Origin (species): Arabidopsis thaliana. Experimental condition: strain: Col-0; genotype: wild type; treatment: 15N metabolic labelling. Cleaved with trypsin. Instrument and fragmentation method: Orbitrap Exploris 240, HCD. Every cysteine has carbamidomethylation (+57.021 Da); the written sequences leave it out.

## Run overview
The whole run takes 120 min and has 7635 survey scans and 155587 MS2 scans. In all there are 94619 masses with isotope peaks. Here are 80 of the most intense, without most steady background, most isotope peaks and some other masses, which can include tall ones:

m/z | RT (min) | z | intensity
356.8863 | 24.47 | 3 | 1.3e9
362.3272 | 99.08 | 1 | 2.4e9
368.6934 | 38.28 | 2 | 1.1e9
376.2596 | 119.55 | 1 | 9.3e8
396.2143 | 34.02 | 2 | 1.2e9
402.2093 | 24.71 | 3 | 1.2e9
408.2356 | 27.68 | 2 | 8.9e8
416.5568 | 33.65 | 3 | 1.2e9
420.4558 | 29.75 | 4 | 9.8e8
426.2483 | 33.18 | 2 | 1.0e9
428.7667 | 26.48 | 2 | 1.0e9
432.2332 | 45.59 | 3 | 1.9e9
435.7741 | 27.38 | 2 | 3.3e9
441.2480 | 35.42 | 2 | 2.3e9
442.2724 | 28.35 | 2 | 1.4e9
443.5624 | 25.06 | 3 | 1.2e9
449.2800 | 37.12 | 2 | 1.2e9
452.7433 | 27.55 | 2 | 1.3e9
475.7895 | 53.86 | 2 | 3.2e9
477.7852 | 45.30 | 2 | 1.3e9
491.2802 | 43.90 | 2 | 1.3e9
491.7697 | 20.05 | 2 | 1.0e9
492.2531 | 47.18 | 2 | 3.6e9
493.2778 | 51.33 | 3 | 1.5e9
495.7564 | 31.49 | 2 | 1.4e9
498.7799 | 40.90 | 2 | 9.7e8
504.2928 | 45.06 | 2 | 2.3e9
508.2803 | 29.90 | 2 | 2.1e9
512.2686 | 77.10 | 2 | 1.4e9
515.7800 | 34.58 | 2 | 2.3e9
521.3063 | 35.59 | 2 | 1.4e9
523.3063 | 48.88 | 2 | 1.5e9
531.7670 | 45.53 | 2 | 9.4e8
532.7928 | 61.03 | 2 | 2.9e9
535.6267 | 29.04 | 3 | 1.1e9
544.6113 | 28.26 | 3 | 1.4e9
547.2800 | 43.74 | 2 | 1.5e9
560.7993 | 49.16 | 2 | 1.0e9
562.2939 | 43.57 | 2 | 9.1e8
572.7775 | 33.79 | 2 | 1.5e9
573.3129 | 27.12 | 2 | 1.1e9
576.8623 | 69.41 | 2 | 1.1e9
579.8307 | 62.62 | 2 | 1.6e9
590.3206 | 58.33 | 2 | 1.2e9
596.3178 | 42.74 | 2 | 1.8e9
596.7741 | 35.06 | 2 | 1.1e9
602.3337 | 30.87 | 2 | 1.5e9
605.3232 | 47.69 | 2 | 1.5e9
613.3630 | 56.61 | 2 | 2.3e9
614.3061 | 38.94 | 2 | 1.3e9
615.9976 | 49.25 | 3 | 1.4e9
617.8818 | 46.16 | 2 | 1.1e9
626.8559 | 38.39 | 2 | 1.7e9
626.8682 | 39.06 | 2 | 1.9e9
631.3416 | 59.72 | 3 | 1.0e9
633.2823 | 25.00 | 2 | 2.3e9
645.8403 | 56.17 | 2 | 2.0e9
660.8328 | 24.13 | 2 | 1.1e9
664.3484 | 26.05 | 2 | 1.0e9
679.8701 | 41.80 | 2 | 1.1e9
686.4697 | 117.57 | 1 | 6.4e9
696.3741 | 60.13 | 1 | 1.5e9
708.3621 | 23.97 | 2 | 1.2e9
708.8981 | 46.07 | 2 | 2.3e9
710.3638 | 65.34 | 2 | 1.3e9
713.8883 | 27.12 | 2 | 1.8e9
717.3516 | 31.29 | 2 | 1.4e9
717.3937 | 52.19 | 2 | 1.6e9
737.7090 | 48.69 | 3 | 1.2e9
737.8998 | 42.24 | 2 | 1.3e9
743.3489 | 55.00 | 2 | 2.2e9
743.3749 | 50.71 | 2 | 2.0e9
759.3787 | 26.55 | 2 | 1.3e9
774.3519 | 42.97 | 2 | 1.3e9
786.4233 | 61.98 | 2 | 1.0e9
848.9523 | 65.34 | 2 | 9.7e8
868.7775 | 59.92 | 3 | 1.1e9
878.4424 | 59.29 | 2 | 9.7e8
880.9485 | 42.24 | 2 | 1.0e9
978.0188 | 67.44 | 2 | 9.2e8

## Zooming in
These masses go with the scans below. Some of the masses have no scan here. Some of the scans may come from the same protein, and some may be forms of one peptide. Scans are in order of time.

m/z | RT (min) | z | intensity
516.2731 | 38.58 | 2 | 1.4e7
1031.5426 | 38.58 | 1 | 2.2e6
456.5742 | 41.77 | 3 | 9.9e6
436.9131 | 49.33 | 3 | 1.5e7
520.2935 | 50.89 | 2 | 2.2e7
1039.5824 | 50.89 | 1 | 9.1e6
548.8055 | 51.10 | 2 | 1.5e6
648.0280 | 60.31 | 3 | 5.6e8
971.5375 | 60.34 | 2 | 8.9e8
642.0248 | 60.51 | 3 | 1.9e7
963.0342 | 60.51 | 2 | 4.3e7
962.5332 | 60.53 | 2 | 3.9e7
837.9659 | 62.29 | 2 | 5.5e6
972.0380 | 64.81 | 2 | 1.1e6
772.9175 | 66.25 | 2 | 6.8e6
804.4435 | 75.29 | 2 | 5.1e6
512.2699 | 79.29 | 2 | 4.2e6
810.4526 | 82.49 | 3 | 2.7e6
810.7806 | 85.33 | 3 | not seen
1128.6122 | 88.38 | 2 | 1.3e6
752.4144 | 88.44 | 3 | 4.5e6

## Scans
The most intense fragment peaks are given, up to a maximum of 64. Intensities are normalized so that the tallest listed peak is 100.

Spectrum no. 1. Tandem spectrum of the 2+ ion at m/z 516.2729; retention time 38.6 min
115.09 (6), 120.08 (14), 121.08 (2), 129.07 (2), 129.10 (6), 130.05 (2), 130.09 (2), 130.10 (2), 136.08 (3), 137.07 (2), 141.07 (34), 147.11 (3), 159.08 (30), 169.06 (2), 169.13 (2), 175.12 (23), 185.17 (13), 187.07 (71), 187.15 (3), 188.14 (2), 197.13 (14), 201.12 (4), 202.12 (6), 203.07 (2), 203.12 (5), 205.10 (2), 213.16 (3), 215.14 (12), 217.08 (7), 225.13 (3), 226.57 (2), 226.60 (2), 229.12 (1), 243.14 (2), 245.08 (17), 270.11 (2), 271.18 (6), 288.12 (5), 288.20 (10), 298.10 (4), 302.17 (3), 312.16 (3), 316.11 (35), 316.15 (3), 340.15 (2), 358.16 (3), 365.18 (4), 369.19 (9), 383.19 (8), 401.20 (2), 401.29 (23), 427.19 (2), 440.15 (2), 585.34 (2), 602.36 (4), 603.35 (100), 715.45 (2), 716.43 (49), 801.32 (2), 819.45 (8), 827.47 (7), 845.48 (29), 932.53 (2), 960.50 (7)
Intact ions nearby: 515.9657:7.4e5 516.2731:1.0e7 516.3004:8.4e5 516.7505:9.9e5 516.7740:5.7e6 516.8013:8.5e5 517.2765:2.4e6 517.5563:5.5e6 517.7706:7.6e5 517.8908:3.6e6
Candidate peptides:
* ADEISN[Deamidated]IIR (confidence 98%)
Protein: ATP synthase subunit alpha, chloroplastic (atpA, P56757)
Identified fragments:
  159.08 a2
  169.06 b2-18
  175.12 y1
  187.07 b2
  201.12 internal-IS
  203.07 internal-SN[Deamidated]
  215.14 internal-EI-28
  217.08 internal-DE-28
  225.13 internal-EI-18
  229.12 internal-N[Deamidated]I
  243.14 internal-EI
  245.08 internal-DE
  271.18 y2-17
  288.12 a3
  288.20 y2
  298.10 b3-18
  302.17 y5^2+
  316.11 b3
  316.15 internal-ISN[Deamidated]
  340.15 internal-DEI-18
  358.16 internal-DEI
  401.29 y3
  585.34 y5-18
  603.35 y5
  716.43 y6
  827.47 y7-18
  845.48 y7
  960.50 y8

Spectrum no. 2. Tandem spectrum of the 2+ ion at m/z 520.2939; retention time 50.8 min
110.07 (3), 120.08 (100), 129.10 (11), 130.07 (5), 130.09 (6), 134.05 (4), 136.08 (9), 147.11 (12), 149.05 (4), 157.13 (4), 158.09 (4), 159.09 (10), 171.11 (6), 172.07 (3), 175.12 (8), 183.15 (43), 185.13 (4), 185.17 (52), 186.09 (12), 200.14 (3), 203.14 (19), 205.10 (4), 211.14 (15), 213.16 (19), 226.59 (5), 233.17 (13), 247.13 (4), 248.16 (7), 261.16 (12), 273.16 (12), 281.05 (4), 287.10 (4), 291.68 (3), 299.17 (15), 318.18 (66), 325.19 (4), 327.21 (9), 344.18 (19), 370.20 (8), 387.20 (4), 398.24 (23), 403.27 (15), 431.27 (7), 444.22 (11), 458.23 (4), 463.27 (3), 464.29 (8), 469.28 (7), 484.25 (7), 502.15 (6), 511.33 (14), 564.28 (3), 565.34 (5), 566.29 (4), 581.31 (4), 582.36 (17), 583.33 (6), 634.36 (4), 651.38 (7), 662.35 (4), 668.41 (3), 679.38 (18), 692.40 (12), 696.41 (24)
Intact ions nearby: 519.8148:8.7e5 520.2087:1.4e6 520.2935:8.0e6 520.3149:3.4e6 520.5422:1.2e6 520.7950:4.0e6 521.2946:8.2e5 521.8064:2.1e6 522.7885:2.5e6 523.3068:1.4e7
Candidate peptides:
* VINALANPID (confidence 99%)
Protein: ATP synthase subunit alpha, chloroplastic (atpA, P56757)
Identified fragments:
  134.05 y1
  185.17 a2
  213.16 b2
  247.13 y2
  299.17 internal-INA
  325.19 internal-NPI
  327.21 b3
  344.18 y3
  398.24 b4
  458.23 y4
  511.33 b5
  565.34 b6-17
  582.36 b6
  668.41 a7
  679.38 b7-17
  696.41 b7

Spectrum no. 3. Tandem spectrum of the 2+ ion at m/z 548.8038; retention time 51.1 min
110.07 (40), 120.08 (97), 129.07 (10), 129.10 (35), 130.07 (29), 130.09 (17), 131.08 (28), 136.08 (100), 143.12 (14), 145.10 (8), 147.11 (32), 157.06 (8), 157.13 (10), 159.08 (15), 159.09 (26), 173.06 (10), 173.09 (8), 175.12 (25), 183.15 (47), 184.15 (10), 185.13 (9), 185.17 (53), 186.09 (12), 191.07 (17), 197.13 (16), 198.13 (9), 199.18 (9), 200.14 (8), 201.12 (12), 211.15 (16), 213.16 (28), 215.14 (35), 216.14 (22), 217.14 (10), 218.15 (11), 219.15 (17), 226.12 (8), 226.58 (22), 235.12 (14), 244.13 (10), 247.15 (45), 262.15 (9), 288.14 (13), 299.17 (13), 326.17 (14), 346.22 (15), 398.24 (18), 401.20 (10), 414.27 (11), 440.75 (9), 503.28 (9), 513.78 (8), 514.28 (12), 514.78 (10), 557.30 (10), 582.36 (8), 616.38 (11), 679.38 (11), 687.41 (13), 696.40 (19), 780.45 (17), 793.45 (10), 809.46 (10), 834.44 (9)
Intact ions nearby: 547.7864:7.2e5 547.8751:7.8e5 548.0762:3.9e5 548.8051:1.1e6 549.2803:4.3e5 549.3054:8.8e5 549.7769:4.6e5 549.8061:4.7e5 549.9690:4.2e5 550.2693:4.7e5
Relative to scan 2, the neutral mass is about 57.02 Da heavier. Shared peaks include that scan's b2, b4, b6 and b7. Shifted by that mass: scan 2's y1 to 191.07 (y2 here), y3 to 401.20 (y4 here).
Candidate peptides:
* VINALANPIDG (confidence 90%)
Protein: ATP synthase subunit alpha, chloroplastic (atpA, P56757)
Identified fragments:
  173.06 y2-18
  185.17 a2
  191.07 y2
  213.16 b2
  398.24 b4
  401.20 y4
  582.36 b6
  679.38 b7-17
  696.40 b7

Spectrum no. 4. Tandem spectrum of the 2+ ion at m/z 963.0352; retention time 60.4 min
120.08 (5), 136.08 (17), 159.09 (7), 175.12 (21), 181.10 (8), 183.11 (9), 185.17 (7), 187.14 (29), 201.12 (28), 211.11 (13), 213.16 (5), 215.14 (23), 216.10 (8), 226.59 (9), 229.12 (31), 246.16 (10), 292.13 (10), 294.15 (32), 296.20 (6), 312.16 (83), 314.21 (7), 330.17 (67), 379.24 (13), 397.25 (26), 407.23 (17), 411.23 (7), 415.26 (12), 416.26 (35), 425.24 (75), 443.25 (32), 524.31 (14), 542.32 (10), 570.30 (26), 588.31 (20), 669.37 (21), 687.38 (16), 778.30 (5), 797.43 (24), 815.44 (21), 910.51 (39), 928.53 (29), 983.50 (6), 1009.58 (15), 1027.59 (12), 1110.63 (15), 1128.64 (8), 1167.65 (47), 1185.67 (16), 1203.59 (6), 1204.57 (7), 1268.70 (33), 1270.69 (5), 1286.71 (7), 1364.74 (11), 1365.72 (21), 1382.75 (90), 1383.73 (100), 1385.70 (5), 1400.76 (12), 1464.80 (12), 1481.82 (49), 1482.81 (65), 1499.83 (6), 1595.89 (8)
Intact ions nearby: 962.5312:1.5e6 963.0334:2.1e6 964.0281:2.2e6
Candidate peptides:
* EVTIVN[Ammonia-loss]TGTVLQVGDGIAR (confidence 40%)
* something else (confidence 60%)
Protein: ATP synthase subunit alpha, chloroplastic (atpA, P56757), if the peptide is right
Identified fragments:
  175.12 y1
  185.17 internal-IV-28
  187.14 internal-TI-28
  201.12 a2
  211.11 b2-18
  213.16 internal-IV
  215.14 internal-TI
  229.12 b2
  246.16 y2
  296.20 internal-VTI-18
  312.16 b3-18
  314.21 internal-VTI
  330.17 b3
  411.23 internal-TIVN[Ammonia-loss]
  415.26 a4
  416.26 y4
  425.24 b4-18
  443.25 b4
  524.31 b5-18
  542.32 b5
  570.30 y6-18
  588.31 y6
  669.37 y7-18
  687.38 y7
  797.43 y8-18
  815.44 y8
  910.51 y9-18
  928.53 y9
  1009.58 y10-18
  1027.59 y10
  1110.63 y11-18
  1128.64 y11
  1167.65 y12-18
  1185.67 y12
  1268.70 y13-18
  1286.71 y13
  1365.72 y14-18
  1383.73 y14
  1464.80 y15-18
  1482.81 y15
  1595.89 y16

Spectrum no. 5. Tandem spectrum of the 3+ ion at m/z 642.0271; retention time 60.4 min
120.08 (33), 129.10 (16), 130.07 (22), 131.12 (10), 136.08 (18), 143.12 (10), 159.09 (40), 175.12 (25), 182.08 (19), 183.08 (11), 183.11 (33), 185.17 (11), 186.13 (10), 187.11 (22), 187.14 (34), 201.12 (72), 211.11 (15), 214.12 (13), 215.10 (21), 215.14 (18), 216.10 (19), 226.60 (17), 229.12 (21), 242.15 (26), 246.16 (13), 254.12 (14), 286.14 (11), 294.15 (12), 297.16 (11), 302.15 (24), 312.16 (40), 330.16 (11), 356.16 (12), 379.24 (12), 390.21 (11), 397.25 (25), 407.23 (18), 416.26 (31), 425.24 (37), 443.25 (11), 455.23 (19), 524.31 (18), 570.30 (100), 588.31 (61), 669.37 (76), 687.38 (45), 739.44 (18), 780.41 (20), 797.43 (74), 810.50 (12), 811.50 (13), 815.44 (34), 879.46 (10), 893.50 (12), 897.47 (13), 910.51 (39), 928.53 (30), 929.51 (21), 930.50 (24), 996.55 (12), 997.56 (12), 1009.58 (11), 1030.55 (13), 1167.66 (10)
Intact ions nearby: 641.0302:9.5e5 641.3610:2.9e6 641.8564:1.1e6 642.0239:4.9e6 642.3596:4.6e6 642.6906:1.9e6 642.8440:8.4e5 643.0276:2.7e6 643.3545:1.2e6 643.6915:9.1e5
Candidate peptides:
* EVTIVNTGTVLQVGD[Dehydrated]GIAR (confidence 85%)
* something else (confidence 15%)
Protein: ATP synthase subunit alpha, chloroplastic (atpA, P56757)
Identified fragments:
  175.12 y1
  186.13 internal-VN-28
  187.14 internal-TI-28
  201.12 a2
  211.11 b2-18
  214.12 internal-VN
  215.14 internal-TI
  216.10 internal-NT
  229.12 b2
  242.15 internal-LQ
  246.16 y2
  312.16 b3-18
  390.21 y8-18^2+
  416.26 y4
  425.24 b4-18
  443.25 b4
  524.31 b5-18
  570.30 y6
  669.37 y7
  780.41 y8-17
  797.43 y8
  893.50 y9-17
  897.47 b9-18
  910.51 y9
  996.55 b10-18
  997.56 b10-18 13C
  1009.58 y10
  1167.66 y12

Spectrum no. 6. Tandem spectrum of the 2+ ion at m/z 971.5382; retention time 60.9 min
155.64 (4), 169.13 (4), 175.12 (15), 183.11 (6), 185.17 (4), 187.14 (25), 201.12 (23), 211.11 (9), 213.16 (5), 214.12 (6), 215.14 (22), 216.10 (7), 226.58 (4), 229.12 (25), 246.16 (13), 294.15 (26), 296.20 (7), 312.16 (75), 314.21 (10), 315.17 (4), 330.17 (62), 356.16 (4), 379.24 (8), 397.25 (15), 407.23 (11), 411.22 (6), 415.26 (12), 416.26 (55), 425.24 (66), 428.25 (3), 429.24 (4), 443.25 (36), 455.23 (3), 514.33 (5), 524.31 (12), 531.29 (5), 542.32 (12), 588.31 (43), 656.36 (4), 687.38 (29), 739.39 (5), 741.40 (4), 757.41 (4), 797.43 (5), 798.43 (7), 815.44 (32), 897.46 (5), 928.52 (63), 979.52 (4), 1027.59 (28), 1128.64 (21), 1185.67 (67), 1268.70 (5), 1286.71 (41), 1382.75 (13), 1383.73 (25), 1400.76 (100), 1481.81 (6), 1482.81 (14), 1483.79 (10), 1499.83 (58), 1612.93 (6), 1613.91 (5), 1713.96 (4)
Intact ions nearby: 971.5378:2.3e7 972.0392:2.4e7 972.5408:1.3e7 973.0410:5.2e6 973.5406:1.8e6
Against scan 5, this peptide measures about 18.00 Da heavier. The peaks in common include scan 5's b2, b4, y1, y2 and y4. Shifted by that mass: scan 5's y6 to 588.31, y7 to 687.38, y8 to 815.44, y9 to 928.52, y10 to 1027.59.
Candidate peptides:
* EVTIVNTGTVLQVGDGIAR (confidence 99%)
Protein: ATP synthase subunit alpha, chloroplastic (atpA, P56757)
Identified fragments:
  175.12 y1
  185.17 internal-IV-28
  187.14 internal-TI-28
  201.12 a2
  211.11 b2-18
  213.16 internal-IV
  214.12 internal-VN
  215.14 internal-TI
  216.10 internal-NT
  229.12 b2
  246.16 y2
  296.20 internal-VTI-18
  312.16 b3-18
  314.21 internal-VTI
  315.17 internal-VNT
  330.17 b3
  415.26 a4
  416.26 y4
  425.24 b4-18
  428.25 internal-TIVN
  443.25 b4
  524.31 b5-18
  531.29 y5
  542.32 b5
  588.31 y6
  656.36 b6
  687.38 y7
  741.40 y15-18^2+
  757.41 b7
  797.43 y8-18
  815.44 y8
  928.52 y9
  1027.59 y10
  1128.64 y11
  1185.67 y12
  1268.70 y13-18
  1286.71 y13
  1382.75 y14-18
  1383.73 y14-17
  1400.76 y14
  1481.81 y15-18
  1499.83 y15
  1713.96 y17

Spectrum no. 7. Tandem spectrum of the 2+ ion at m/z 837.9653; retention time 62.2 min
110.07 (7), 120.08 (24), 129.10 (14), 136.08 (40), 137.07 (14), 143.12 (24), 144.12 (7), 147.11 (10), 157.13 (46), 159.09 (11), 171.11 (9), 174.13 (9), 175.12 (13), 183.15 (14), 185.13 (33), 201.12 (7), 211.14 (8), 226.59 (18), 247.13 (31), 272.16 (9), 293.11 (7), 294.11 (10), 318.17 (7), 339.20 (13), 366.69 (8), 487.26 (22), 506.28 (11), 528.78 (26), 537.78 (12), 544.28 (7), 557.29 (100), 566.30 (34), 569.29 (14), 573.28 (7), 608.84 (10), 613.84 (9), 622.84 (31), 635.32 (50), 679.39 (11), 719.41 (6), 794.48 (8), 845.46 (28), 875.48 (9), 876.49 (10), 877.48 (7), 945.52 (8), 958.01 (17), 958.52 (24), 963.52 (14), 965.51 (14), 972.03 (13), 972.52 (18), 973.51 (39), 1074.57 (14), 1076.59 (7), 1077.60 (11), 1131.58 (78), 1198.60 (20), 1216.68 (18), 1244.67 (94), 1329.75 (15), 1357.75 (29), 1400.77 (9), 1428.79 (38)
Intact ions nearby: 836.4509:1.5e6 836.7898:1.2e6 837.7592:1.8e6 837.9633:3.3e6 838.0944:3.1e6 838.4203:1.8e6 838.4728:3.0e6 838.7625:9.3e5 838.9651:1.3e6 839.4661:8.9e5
Candidate peptides:
* RSVYEPLQTGLIAID (confidence 99%)
Protein: ATP synthase subunit alpha, chloroplastic (atpA, P56757)
Identified fragments:
  136.08 Imm-Y
  143.12 internal-GL-28
  157.13 internal-IA-28
  171.11 internal-GL
  183.15 internal-PL-28
  185.13 internal-IA
  211.14 internal-PL
  247.13 y2
  272.16 internal-TGL
  293.11 internal-YE
  318.17 y3
  339.20 internal-PLQ
  487.26 b8^2+
  506.28 b4
  528.78 b9-18^2+
  537.78 b9^2+
  557.29 b10-18^2+
  566.30 b10^2+
  613.84 b11-18^2+
  622.84 b11^2+
  635.32 b5
  679.39 b12^2+
  845.46 b7
  945.52 a8
  973.51 b8
  1074.57 b9
  1131.58 b10
  1216.68 a11
  1244.67 b11
  1329.75 a12
  1357.75 b12
  1428.79 b13

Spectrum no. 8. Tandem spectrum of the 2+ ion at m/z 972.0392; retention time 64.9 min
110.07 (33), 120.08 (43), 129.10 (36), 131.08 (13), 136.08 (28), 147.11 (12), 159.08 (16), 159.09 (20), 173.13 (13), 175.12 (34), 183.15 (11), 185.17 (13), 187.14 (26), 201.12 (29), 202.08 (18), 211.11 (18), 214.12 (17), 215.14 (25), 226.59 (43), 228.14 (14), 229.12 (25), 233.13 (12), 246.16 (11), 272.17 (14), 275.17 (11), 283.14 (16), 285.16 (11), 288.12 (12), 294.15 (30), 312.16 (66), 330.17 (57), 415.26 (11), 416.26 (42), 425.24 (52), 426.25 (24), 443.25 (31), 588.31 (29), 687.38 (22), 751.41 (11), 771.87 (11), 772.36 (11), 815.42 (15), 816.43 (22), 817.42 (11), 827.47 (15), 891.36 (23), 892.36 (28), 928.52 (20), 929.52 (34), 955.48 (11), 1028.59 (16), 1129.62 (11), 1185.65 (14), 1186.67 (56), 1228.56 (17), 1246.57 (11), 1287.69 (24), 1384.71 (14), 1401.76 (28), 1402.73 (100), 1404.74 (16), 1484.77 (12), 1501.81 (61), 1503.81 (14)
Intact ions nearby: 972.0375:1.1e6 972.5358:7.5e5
Relative to scan 6, this peptide measures about 1.00 Da heavier. Recurring here: scan 6's b2, b3, b4, y1, y2, y4, y6 and y7. Moved by the same mass: scan 6's y8 to 816.43, y9 to 929.52, y10 to 1028.59, y11 to 1129.62, y12 to 1186.67.
Candidate peptides:
* EVTIVNTGTVLQ[Deamidated]VGDGIAR (confidence 99%)
Protein: ATP synthase subunit alpha, chloroplastic (atpA, P56757)
Identified fragments:
  131.08 internal-TG-28
  159.08 internal-TG
  175.12 y1
  187.14 internal-TI-28
  201.12 a2
  211.11 b2-18
  214.12 internal-VN
  215.14 internal-TI
  229.12 b2
  246.16 y2
  312.16 b3-18
  330.17 b3
  415.26 a4
  416.26 y4
  425.24 b4-18
  443.25 b4
  588.31 y6
  687.38 y7
  816.43 y8
  929.52 y9
  1028.59 y10
  1129.62 y11
  1186.67 y12
  1287.69 y13
  1384.71 y14-17
  1401.76 y14

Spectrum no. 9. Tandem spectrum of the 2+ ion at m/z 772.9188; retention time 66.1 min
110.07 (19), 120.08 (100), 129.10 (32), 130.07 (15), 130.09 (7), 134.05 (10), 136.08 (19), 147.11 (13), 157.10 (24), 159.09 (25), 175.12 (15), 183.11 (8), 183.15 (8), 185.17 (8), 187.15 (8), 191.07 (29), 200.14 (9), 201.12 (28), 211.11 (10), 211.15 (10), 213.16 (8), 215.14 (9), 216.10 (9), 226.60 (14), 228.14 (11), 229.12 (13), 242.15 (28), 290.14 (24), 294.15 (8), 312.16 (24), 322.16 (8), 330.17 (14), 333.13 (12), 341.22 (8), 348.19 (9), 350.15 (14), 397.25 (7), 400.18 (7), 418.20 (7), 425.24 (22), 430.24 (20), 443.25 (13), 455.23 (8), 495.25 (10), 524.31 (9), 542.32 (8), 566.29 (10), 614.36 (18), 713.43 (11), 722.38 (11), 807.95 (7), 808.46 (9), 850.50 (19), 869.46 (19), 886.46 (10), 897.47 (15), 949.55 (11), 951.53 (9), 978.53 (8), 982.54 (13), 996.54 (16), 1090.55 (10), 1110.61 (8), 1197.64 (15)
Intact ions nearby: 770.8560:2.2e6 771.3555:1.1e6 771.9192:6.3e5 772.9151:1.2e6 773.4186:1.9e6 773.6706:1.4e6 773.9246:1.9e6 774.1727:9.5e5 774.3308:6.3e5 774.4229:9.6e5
Compared with scan 6, the neutral mass is about 397.24 Da lighter. Shared peaks include that scan's b2, b3, b4 and b5. Shifted by that mass: scan 6's y5 to 134.05 (y1 here), y6 to 191.07 (y2 here), y7 to 290.14 (y3 here), y8 to 418.20 (y4 here).
Candidate peptides:
* EVTIVNTGTVLQVGD (confidence 99%)
Protein: ATP synthase subunit alpha, chloroplastic (atpA, P56757)
Identified fragments:
  134.05 y1
  191.07 y2
  201.12 a2
  211.11 b2-18
  229.12 b2
  290.14 y3
  312.16 b3-18
  330.17 b3
  341.22 internal-VLQ
  400.18 y4-18
  418.20 y4
  425.24 b4-18
  443.25 b4
  524.31 b5-18
  542.32 b5
  897.47 b9-18
  996.54 b10-18
  1110.61 b11-17
  1197.64 y12-18

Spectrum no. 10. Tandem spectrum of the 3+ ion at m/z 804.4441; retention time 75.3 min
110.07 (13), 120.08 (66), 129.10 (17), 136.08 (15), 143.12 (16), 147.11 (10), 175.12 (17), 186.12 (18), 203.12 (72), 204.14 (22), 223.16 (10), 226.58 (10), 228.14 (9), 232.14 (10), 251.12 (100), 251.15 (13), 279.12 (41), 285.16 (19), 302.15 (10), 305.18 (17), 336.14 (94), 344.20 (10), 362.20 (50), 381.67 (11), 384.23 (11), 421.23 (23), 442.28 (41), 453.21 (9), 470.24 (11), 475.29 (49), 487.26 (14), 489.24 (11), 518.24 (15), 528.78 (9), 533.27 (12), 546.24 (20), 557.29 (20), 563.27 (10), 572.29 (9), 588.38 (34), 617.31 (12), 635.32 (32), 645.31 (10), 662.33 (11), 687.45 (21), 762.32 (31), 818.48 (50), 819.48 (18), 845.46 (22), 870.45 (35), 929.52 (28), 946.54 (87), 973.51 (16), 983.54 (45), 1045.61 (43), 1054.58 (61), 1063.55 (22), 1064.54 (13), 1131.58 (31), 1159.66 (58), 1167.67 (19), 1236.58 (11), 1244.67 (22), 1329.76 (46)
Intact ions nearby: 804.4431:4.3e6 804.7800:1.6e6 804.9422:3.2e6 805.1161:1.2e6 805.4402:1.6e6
Relative to scan 7, this peptide measures about 736.39 Da heavier. The peaks in common include that scan's b5, b7, b8, b8^2+, b10 and b11. Shifted by that mass: that scan's y2 to 983.54 (y9 here), y3 to 1054.58 (y10 here).
Candidate peptides:
* RSVYEPLQTGLIAID[Dehydrated]SMIPIGR (confidence 70%)
* RSVYEPLQTGLIAIDS[Dehydrated]MIPIGR (confidence 10%)
* something else (confidence 20%)
Protein: ATP synthase subunit alpha, chloroplastic (atpA, P56757)
Identified fragments, assuming the first:
  136.08 Imm-Y
  175.12 y1
  232.14 y2
  442.28 y4
  487.26 b8^2+
  489.24 b4-17
  528.78 b9-18^2+
  557.29 b10-18^2+
  617.31 b5-18
  635.32 b5
  845.46 b7
  870.45 y8
  973.51 b8
  983.54 y9
  1054.58 y10
  1131.58 b10
  1167.67 y11
  1244.67 b11

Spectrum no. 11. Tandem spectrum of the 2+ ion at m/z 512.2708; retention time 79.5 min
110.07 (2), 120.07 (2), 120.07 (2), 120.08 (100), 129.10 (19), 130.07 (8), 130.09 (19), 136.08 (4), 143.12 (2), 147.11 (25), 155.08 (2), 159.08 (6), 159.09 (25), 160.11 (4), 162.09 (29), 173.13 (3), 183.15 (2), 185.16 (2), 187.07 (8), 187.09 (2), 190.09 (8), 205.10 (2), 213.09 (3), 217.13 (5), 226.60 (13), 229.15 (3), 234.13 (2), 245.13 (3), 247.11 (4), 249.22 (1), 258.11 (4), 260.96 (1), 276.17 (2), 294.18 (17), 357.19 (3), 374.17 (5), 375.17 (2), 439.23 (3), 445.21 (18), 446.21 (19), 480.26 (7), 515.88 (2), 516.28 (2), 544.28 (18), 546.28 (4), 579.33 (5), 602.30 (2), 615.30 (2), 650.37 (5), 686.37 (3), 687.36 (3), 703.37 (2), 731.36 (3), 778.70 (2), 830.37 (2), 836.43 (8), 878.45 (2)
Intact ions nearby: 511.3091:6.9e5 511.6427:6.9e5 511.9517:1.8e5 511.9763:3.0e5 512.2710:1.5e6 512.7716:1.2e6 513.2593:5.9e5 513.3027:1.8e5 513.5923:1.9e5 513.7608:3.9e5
Candidate peptides:
* [Gln->pyro-Glu]-QYVGIWFK (confidence 90%)
Protein: G-type lectin S-receptor-like serine/threonine-protein kinase At1g61360 (At1g61360, O64784) (or a close relative)
Identified fragments:
  120.08 Imm-F
  129.10 y1-18
  130.09 y1-17
  136.08 Imm-Y
  147.11 y1
  159.09 Imm-W
  247.11 a2
  276.17 y2-18
  294.18 y2
  374.17 b3
  480.26 y3
  516.28 a5
  544.28 b5
  650.37 y5

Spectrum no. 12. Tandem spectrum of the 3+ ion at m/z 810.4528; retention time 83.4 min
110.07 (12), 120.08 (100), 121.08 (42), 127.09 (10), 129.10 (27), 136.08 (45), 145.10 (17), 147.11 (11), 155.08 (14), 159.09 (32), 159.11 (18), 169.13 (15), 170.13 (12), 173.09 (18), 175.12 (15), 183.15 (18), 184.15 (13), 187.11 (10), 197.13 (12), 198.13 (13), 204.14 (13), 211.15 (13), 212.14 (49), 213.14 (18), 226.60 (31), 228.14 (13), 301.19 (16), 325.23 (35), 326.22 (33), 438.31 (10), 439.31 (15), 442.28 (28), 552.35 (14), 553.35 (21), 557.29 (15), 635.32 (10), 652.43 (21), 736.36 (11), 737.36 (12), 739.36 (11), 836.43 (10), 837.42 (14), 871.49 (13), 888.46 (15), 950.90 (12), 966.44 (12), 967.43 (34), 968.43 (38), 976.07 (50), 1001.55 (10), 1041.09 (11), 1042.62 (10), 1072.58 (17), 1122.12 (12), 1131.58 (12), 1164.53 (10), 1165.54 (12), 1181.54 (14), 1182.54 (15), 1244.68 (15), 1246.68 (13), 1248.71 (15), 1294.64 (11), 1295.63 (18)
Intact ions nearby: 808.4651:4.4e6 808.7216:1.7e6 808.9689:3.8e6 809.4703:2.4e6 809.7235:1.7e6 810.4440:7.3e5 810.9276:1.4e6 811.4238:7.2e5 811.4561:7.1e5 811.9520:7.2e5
Against scan 7, the neutral mass is about 754.42 Da heavier. The peaks in common include scan 7's b5, b10 and b11. Shifted by that mass: that scan's y2 to 1001.55 (y9 here), y3 to 1072.58 (y10 here).
Candidate peptides:
* RSVYEPLQTGLIAIDSMIPIGR (confidence 90%)
Protein: ATP synthase subunit alpha, chloroplastic (atpA, P56757)
Identified fragments:
  136.08 Imm-Y
  175.12 y1
  442.28 y4
  557.29 b10-18^2+
  635.32 b5
  888.46 y8
  1001.55 y9
  1072.58 y10
  1131.58 b10
  1244.68 b11

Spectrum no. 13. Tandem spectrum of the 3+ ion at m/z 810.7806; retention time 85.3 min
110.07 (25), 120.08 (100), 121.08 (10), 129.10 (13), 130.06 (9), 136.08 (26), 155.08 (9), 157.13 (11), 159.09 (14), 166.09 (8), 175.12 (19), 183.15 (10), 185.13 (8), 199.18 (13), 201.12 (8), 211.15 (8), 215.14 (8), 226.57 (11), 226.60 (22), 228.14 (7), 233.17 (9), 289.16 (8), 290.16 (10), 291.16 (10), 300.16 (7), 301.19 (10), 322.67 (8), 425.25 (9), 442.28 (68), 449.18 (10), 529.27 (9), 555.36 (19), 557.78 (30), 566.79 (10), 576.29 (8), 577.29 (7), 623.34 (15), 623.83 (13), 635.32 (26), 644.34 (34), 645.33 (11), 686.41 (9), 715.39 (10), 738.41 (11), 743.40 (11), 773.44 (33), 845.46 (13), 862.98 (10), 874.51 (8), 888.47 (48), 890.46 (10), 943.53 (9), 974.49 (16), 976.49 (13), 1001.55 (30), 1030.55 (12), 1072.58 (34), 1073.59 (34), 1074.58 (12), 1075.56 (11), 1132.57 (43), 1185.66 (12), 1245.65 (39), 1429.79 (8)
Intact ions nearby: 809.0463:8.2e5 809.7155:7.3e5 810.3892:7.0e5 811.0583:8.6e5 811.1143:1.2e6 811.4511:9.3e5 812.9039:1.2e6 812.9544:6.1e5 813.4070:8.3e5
Compared with scan 12, this peptide measures about 0.98 Da heavier. The peaks in common include that scan's b5, y1, y4, y8, y9 and y10. Shifted by that mass: scan 12's b10 to 1132.57, b11 to 1245.65.
Candidate peptides:
* RSVYEPLQ[Deamidated]TGLIAIDSMIPIGR (confidence 99%)
Protein: ATP synthase subunit alpha, chloroplastic (atpA, P56757)
Identified fragments:
  136.08 Imm-Y
  157.13 internal-IA-28
  175.12 y1
  183.15 internal-PL-28
  185.13 internal-IA
  211.15 internal-PL
  300.16 internal-AID
  425.25 y4-17
  442.28 y4
  529.27 b9-18^2+
  555.36 y5
  557.78 b10-18^2+
  566.79 b10^2+
  623.34 b11^2+
  635.32 b5
  686.41 y6
  715.39 b13^2+
  773.44 y7
  845.46 b7
  888.47 y8
  974.49 b8
  1001.55 y9
  1072.58 y10
  1073.59 y10 13C
  1132.57 b10
  1245.65 b11
  1429.79 b13

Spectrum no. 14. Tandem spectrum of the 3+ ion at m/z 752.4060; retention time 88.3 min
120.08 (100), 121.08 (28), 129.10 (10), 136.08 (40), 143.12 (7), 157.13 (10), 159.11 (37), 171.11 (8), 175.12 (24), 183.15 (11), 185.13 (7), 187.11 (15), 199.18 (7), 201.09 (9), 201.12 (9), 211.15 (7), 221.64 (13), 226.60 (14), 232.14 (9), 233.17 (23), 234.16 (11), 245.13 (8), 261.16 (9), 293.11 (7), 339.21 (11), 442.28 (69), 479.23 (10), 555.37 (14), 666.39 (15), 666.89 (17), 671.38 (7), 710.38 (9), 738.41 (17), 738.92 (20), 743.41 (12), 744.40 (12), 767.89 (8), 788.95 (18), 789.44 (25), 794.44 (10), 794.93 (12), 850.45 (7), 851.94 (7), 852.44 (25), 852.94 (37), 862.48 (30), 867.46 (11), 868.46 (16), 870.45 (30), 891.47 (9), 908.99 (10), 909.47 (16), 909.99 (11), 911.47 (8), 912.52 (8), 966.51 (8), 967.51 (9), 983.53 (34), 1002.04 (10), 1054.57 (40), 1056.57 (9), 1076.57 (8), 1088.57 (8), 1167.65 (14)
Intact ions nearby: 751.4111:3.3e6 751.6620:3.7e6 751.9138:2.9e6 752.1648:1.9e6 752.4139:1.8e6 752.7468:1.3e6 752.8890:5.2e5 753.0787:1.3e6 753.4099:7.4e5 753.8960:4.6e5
Candidate peptides:
* SVYEPLQTGLIAID[Dehydrated]SMIPIGR (confidence 30%)
* SVYEPLQTGLIAIDS[Dehydrated]MIPIGR (confidence 5%)
* something else (confidence 65%)
Protein: ATP synthase subunit alpha, chloroplastic (atpA, P56757), if the peptide is right
Identified fragments, assuming the first:
  136.08 Imm-Y
  159.11 a2
  175.12 y1
  187.11 b2
  221.64 y4^2+
  232.14 y2
  339.21 internal-PLQ
  442.28 y4
  555.37 y5
  852.44 y8-18
  870.45 y8
  966.51 y9-17
  967.51 y9-17 13C
  983.53 y9
  1054.57 y10
  1088.57 b10
  1167.65 y11

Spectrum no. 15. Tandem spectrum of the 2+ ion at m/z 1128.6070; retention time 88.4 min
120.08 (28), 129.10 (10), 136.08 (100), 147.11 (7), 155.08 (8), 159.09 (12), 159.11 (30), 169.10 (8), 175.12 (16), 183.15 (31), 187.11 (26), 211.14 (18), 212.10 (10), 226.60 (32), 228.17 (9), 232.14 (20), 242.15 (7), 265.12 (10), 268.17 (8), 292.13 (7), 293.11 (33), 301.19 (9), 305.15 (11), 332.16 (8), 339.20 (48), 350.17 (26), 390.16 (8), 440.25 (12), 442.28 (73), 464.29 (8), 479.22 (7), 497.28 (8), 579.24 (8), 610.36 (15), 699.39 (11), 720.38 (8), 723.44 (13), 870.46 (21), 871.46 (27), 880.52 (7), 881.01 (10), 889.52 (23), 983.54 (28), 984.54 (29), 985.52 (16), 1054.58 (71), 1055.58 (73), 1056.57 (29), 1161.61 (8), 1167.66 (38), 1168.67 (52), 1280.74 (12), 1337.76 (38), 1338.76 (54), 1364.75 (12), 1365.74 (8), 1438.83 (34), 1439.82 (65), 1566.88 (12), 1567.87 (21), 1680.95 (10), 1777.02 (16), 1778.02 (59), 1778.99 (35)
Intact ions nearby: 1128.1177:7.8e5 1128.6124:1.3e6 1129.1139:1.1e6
Candidate peptides: none found

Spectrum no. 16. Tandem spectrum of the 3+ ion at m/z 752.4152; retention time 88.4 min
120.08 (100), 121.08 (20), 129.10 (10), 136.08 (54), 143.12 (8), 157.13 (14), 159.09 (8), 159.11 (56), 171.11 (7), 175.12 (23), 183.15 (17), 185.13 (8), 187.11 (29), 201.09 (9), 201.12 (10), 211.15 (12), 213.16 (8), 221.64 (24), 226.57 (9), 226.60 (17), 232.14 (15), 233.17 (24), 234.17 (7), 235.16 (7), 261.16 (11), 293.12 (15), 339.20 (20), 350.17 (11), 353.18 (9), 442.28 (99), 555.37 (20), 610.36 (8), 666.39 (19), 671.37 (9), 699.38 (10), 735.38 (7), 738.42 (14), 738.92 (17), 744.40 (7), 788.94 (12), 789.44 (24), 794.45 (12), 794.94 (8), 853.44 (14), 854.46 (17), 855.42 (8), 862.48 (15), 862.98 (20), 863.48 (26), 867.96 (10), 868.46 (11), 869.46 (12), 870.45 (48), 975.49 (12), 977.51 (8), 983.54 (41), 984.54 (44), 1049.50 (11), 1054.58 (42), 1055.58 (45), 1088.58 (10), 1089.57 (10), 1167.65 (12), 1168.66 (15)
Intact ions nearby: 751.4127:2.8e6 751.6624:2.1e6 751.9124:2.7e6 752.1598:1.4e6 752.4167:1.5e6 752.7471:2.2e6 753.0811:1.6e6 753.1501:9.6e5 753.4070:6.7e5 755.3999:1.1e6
Against scan 13, this peptide measures about 175.10 Da lighter. Shared peaks include scan 13's y1, y4 and y5.
Candidate peptides:
* SVYEPLQTGLIAID[Dehydrated]SMIPIGR (confidence 70%)
* SVYEPLQTGLIAIDS[Dehydrated]MIPIGR (confidence 15%)
* something else (confidence 15%)
Protein: ATP synthase subunit alpha, chloroplastic (atpA, P56757)
Identified fragments, assuming the first:
  136.08 Imm-Y
  159.11 a2
  175.12 y1
  187.11 b2
  221.64 y4^2+
  232.14 y2
  339.20 internal-PLQ
  350.17 b3
  442.28 y4
  555.37 y5
  610.36 internal-PLQTGL
  870.45 y8
  975.49 b9
  983.54 y9
  984.54 y9 13C
  1054.58 y10
  1055.58 y10 13C
  1088.58 b10
  1089.57 b10 13C
  1167.65 y11
  1168.66 y11 13C

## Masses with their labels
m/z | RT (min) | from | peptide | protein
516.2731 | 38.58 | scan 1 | ADEISN[Deamidated]IIR | atpA
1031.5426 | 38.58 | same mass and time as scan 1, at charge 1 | ADEISN[Deamidated]IIR | atpA
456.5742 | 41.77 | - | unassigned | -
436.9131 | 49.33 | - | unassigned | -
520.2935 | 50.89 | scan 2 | VINALANPID | atpA
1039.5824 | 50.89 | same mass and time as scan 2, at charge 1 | VINALANPID | atpA
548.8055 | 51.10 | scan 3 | VINALANPIDG | atpA
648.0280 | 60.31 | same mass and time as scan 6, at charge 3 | EVTIVNTGTVLQVGDGIAR | atpA
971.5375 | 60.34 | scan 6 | EVTIVNTGTVLQVGDGIAR | atpA
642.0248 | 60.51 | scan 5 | EVTIVNTGTVLQVGD[Dehydrated]GIAR | atpA
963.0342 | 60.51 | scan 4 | EVTIVN[Ammonia-loss]TGTVLQVGDGIAR (only a guess) | atpA, if the peptide is right
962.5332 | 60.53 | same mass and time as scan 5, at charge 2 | EVTIVNTGTVLQVGD[Dehydrated]GIAR | atpA
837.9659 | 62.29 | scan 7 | RSVYEPLQTGLIAID | atpA
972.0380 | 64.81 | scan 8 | EVTIVNTGTVLQ[Deamidated]VGDGIAR | atpA
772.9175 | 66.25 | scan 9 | EVTIVNTGTVLQVGD | atpA
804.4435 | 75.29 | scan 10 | RSVYEPLQTGLIAID[Dehydrated]SMIPIGR (site uncertain) | atpA
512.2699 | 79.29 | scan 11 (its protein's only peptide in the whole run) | [Gln->pyro-Glu]-QYVGIWFK | At1g61360 (or a close relative) (rests on one peptide)
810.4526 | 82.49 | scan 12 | RSVYEPLQTGLIAIDSMIPIGR | atpA
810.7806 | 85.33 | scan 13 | RSVYEPLQ[Deamidated]TGLIAIDSMIPIGR | atpA
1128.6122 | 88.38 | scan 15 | unassigned | -
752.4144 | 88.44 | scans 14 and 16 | SVYEPLQTGLIAID[Dehydrated]SMIPIGR (site uncertain) | atpA

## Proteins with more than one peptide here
- Scans 1, 2, 3, 5, 6, 7, 8, 9, 10, 12, 13 and 16: 8 peptides of ATP synthase subunit alpha, chloroplastic (atpA, P56757). These scans cover residues 6-14, 23-41, 108-118 and 141-162 of its 507 residues. Scans 4 and 14 may belong here too.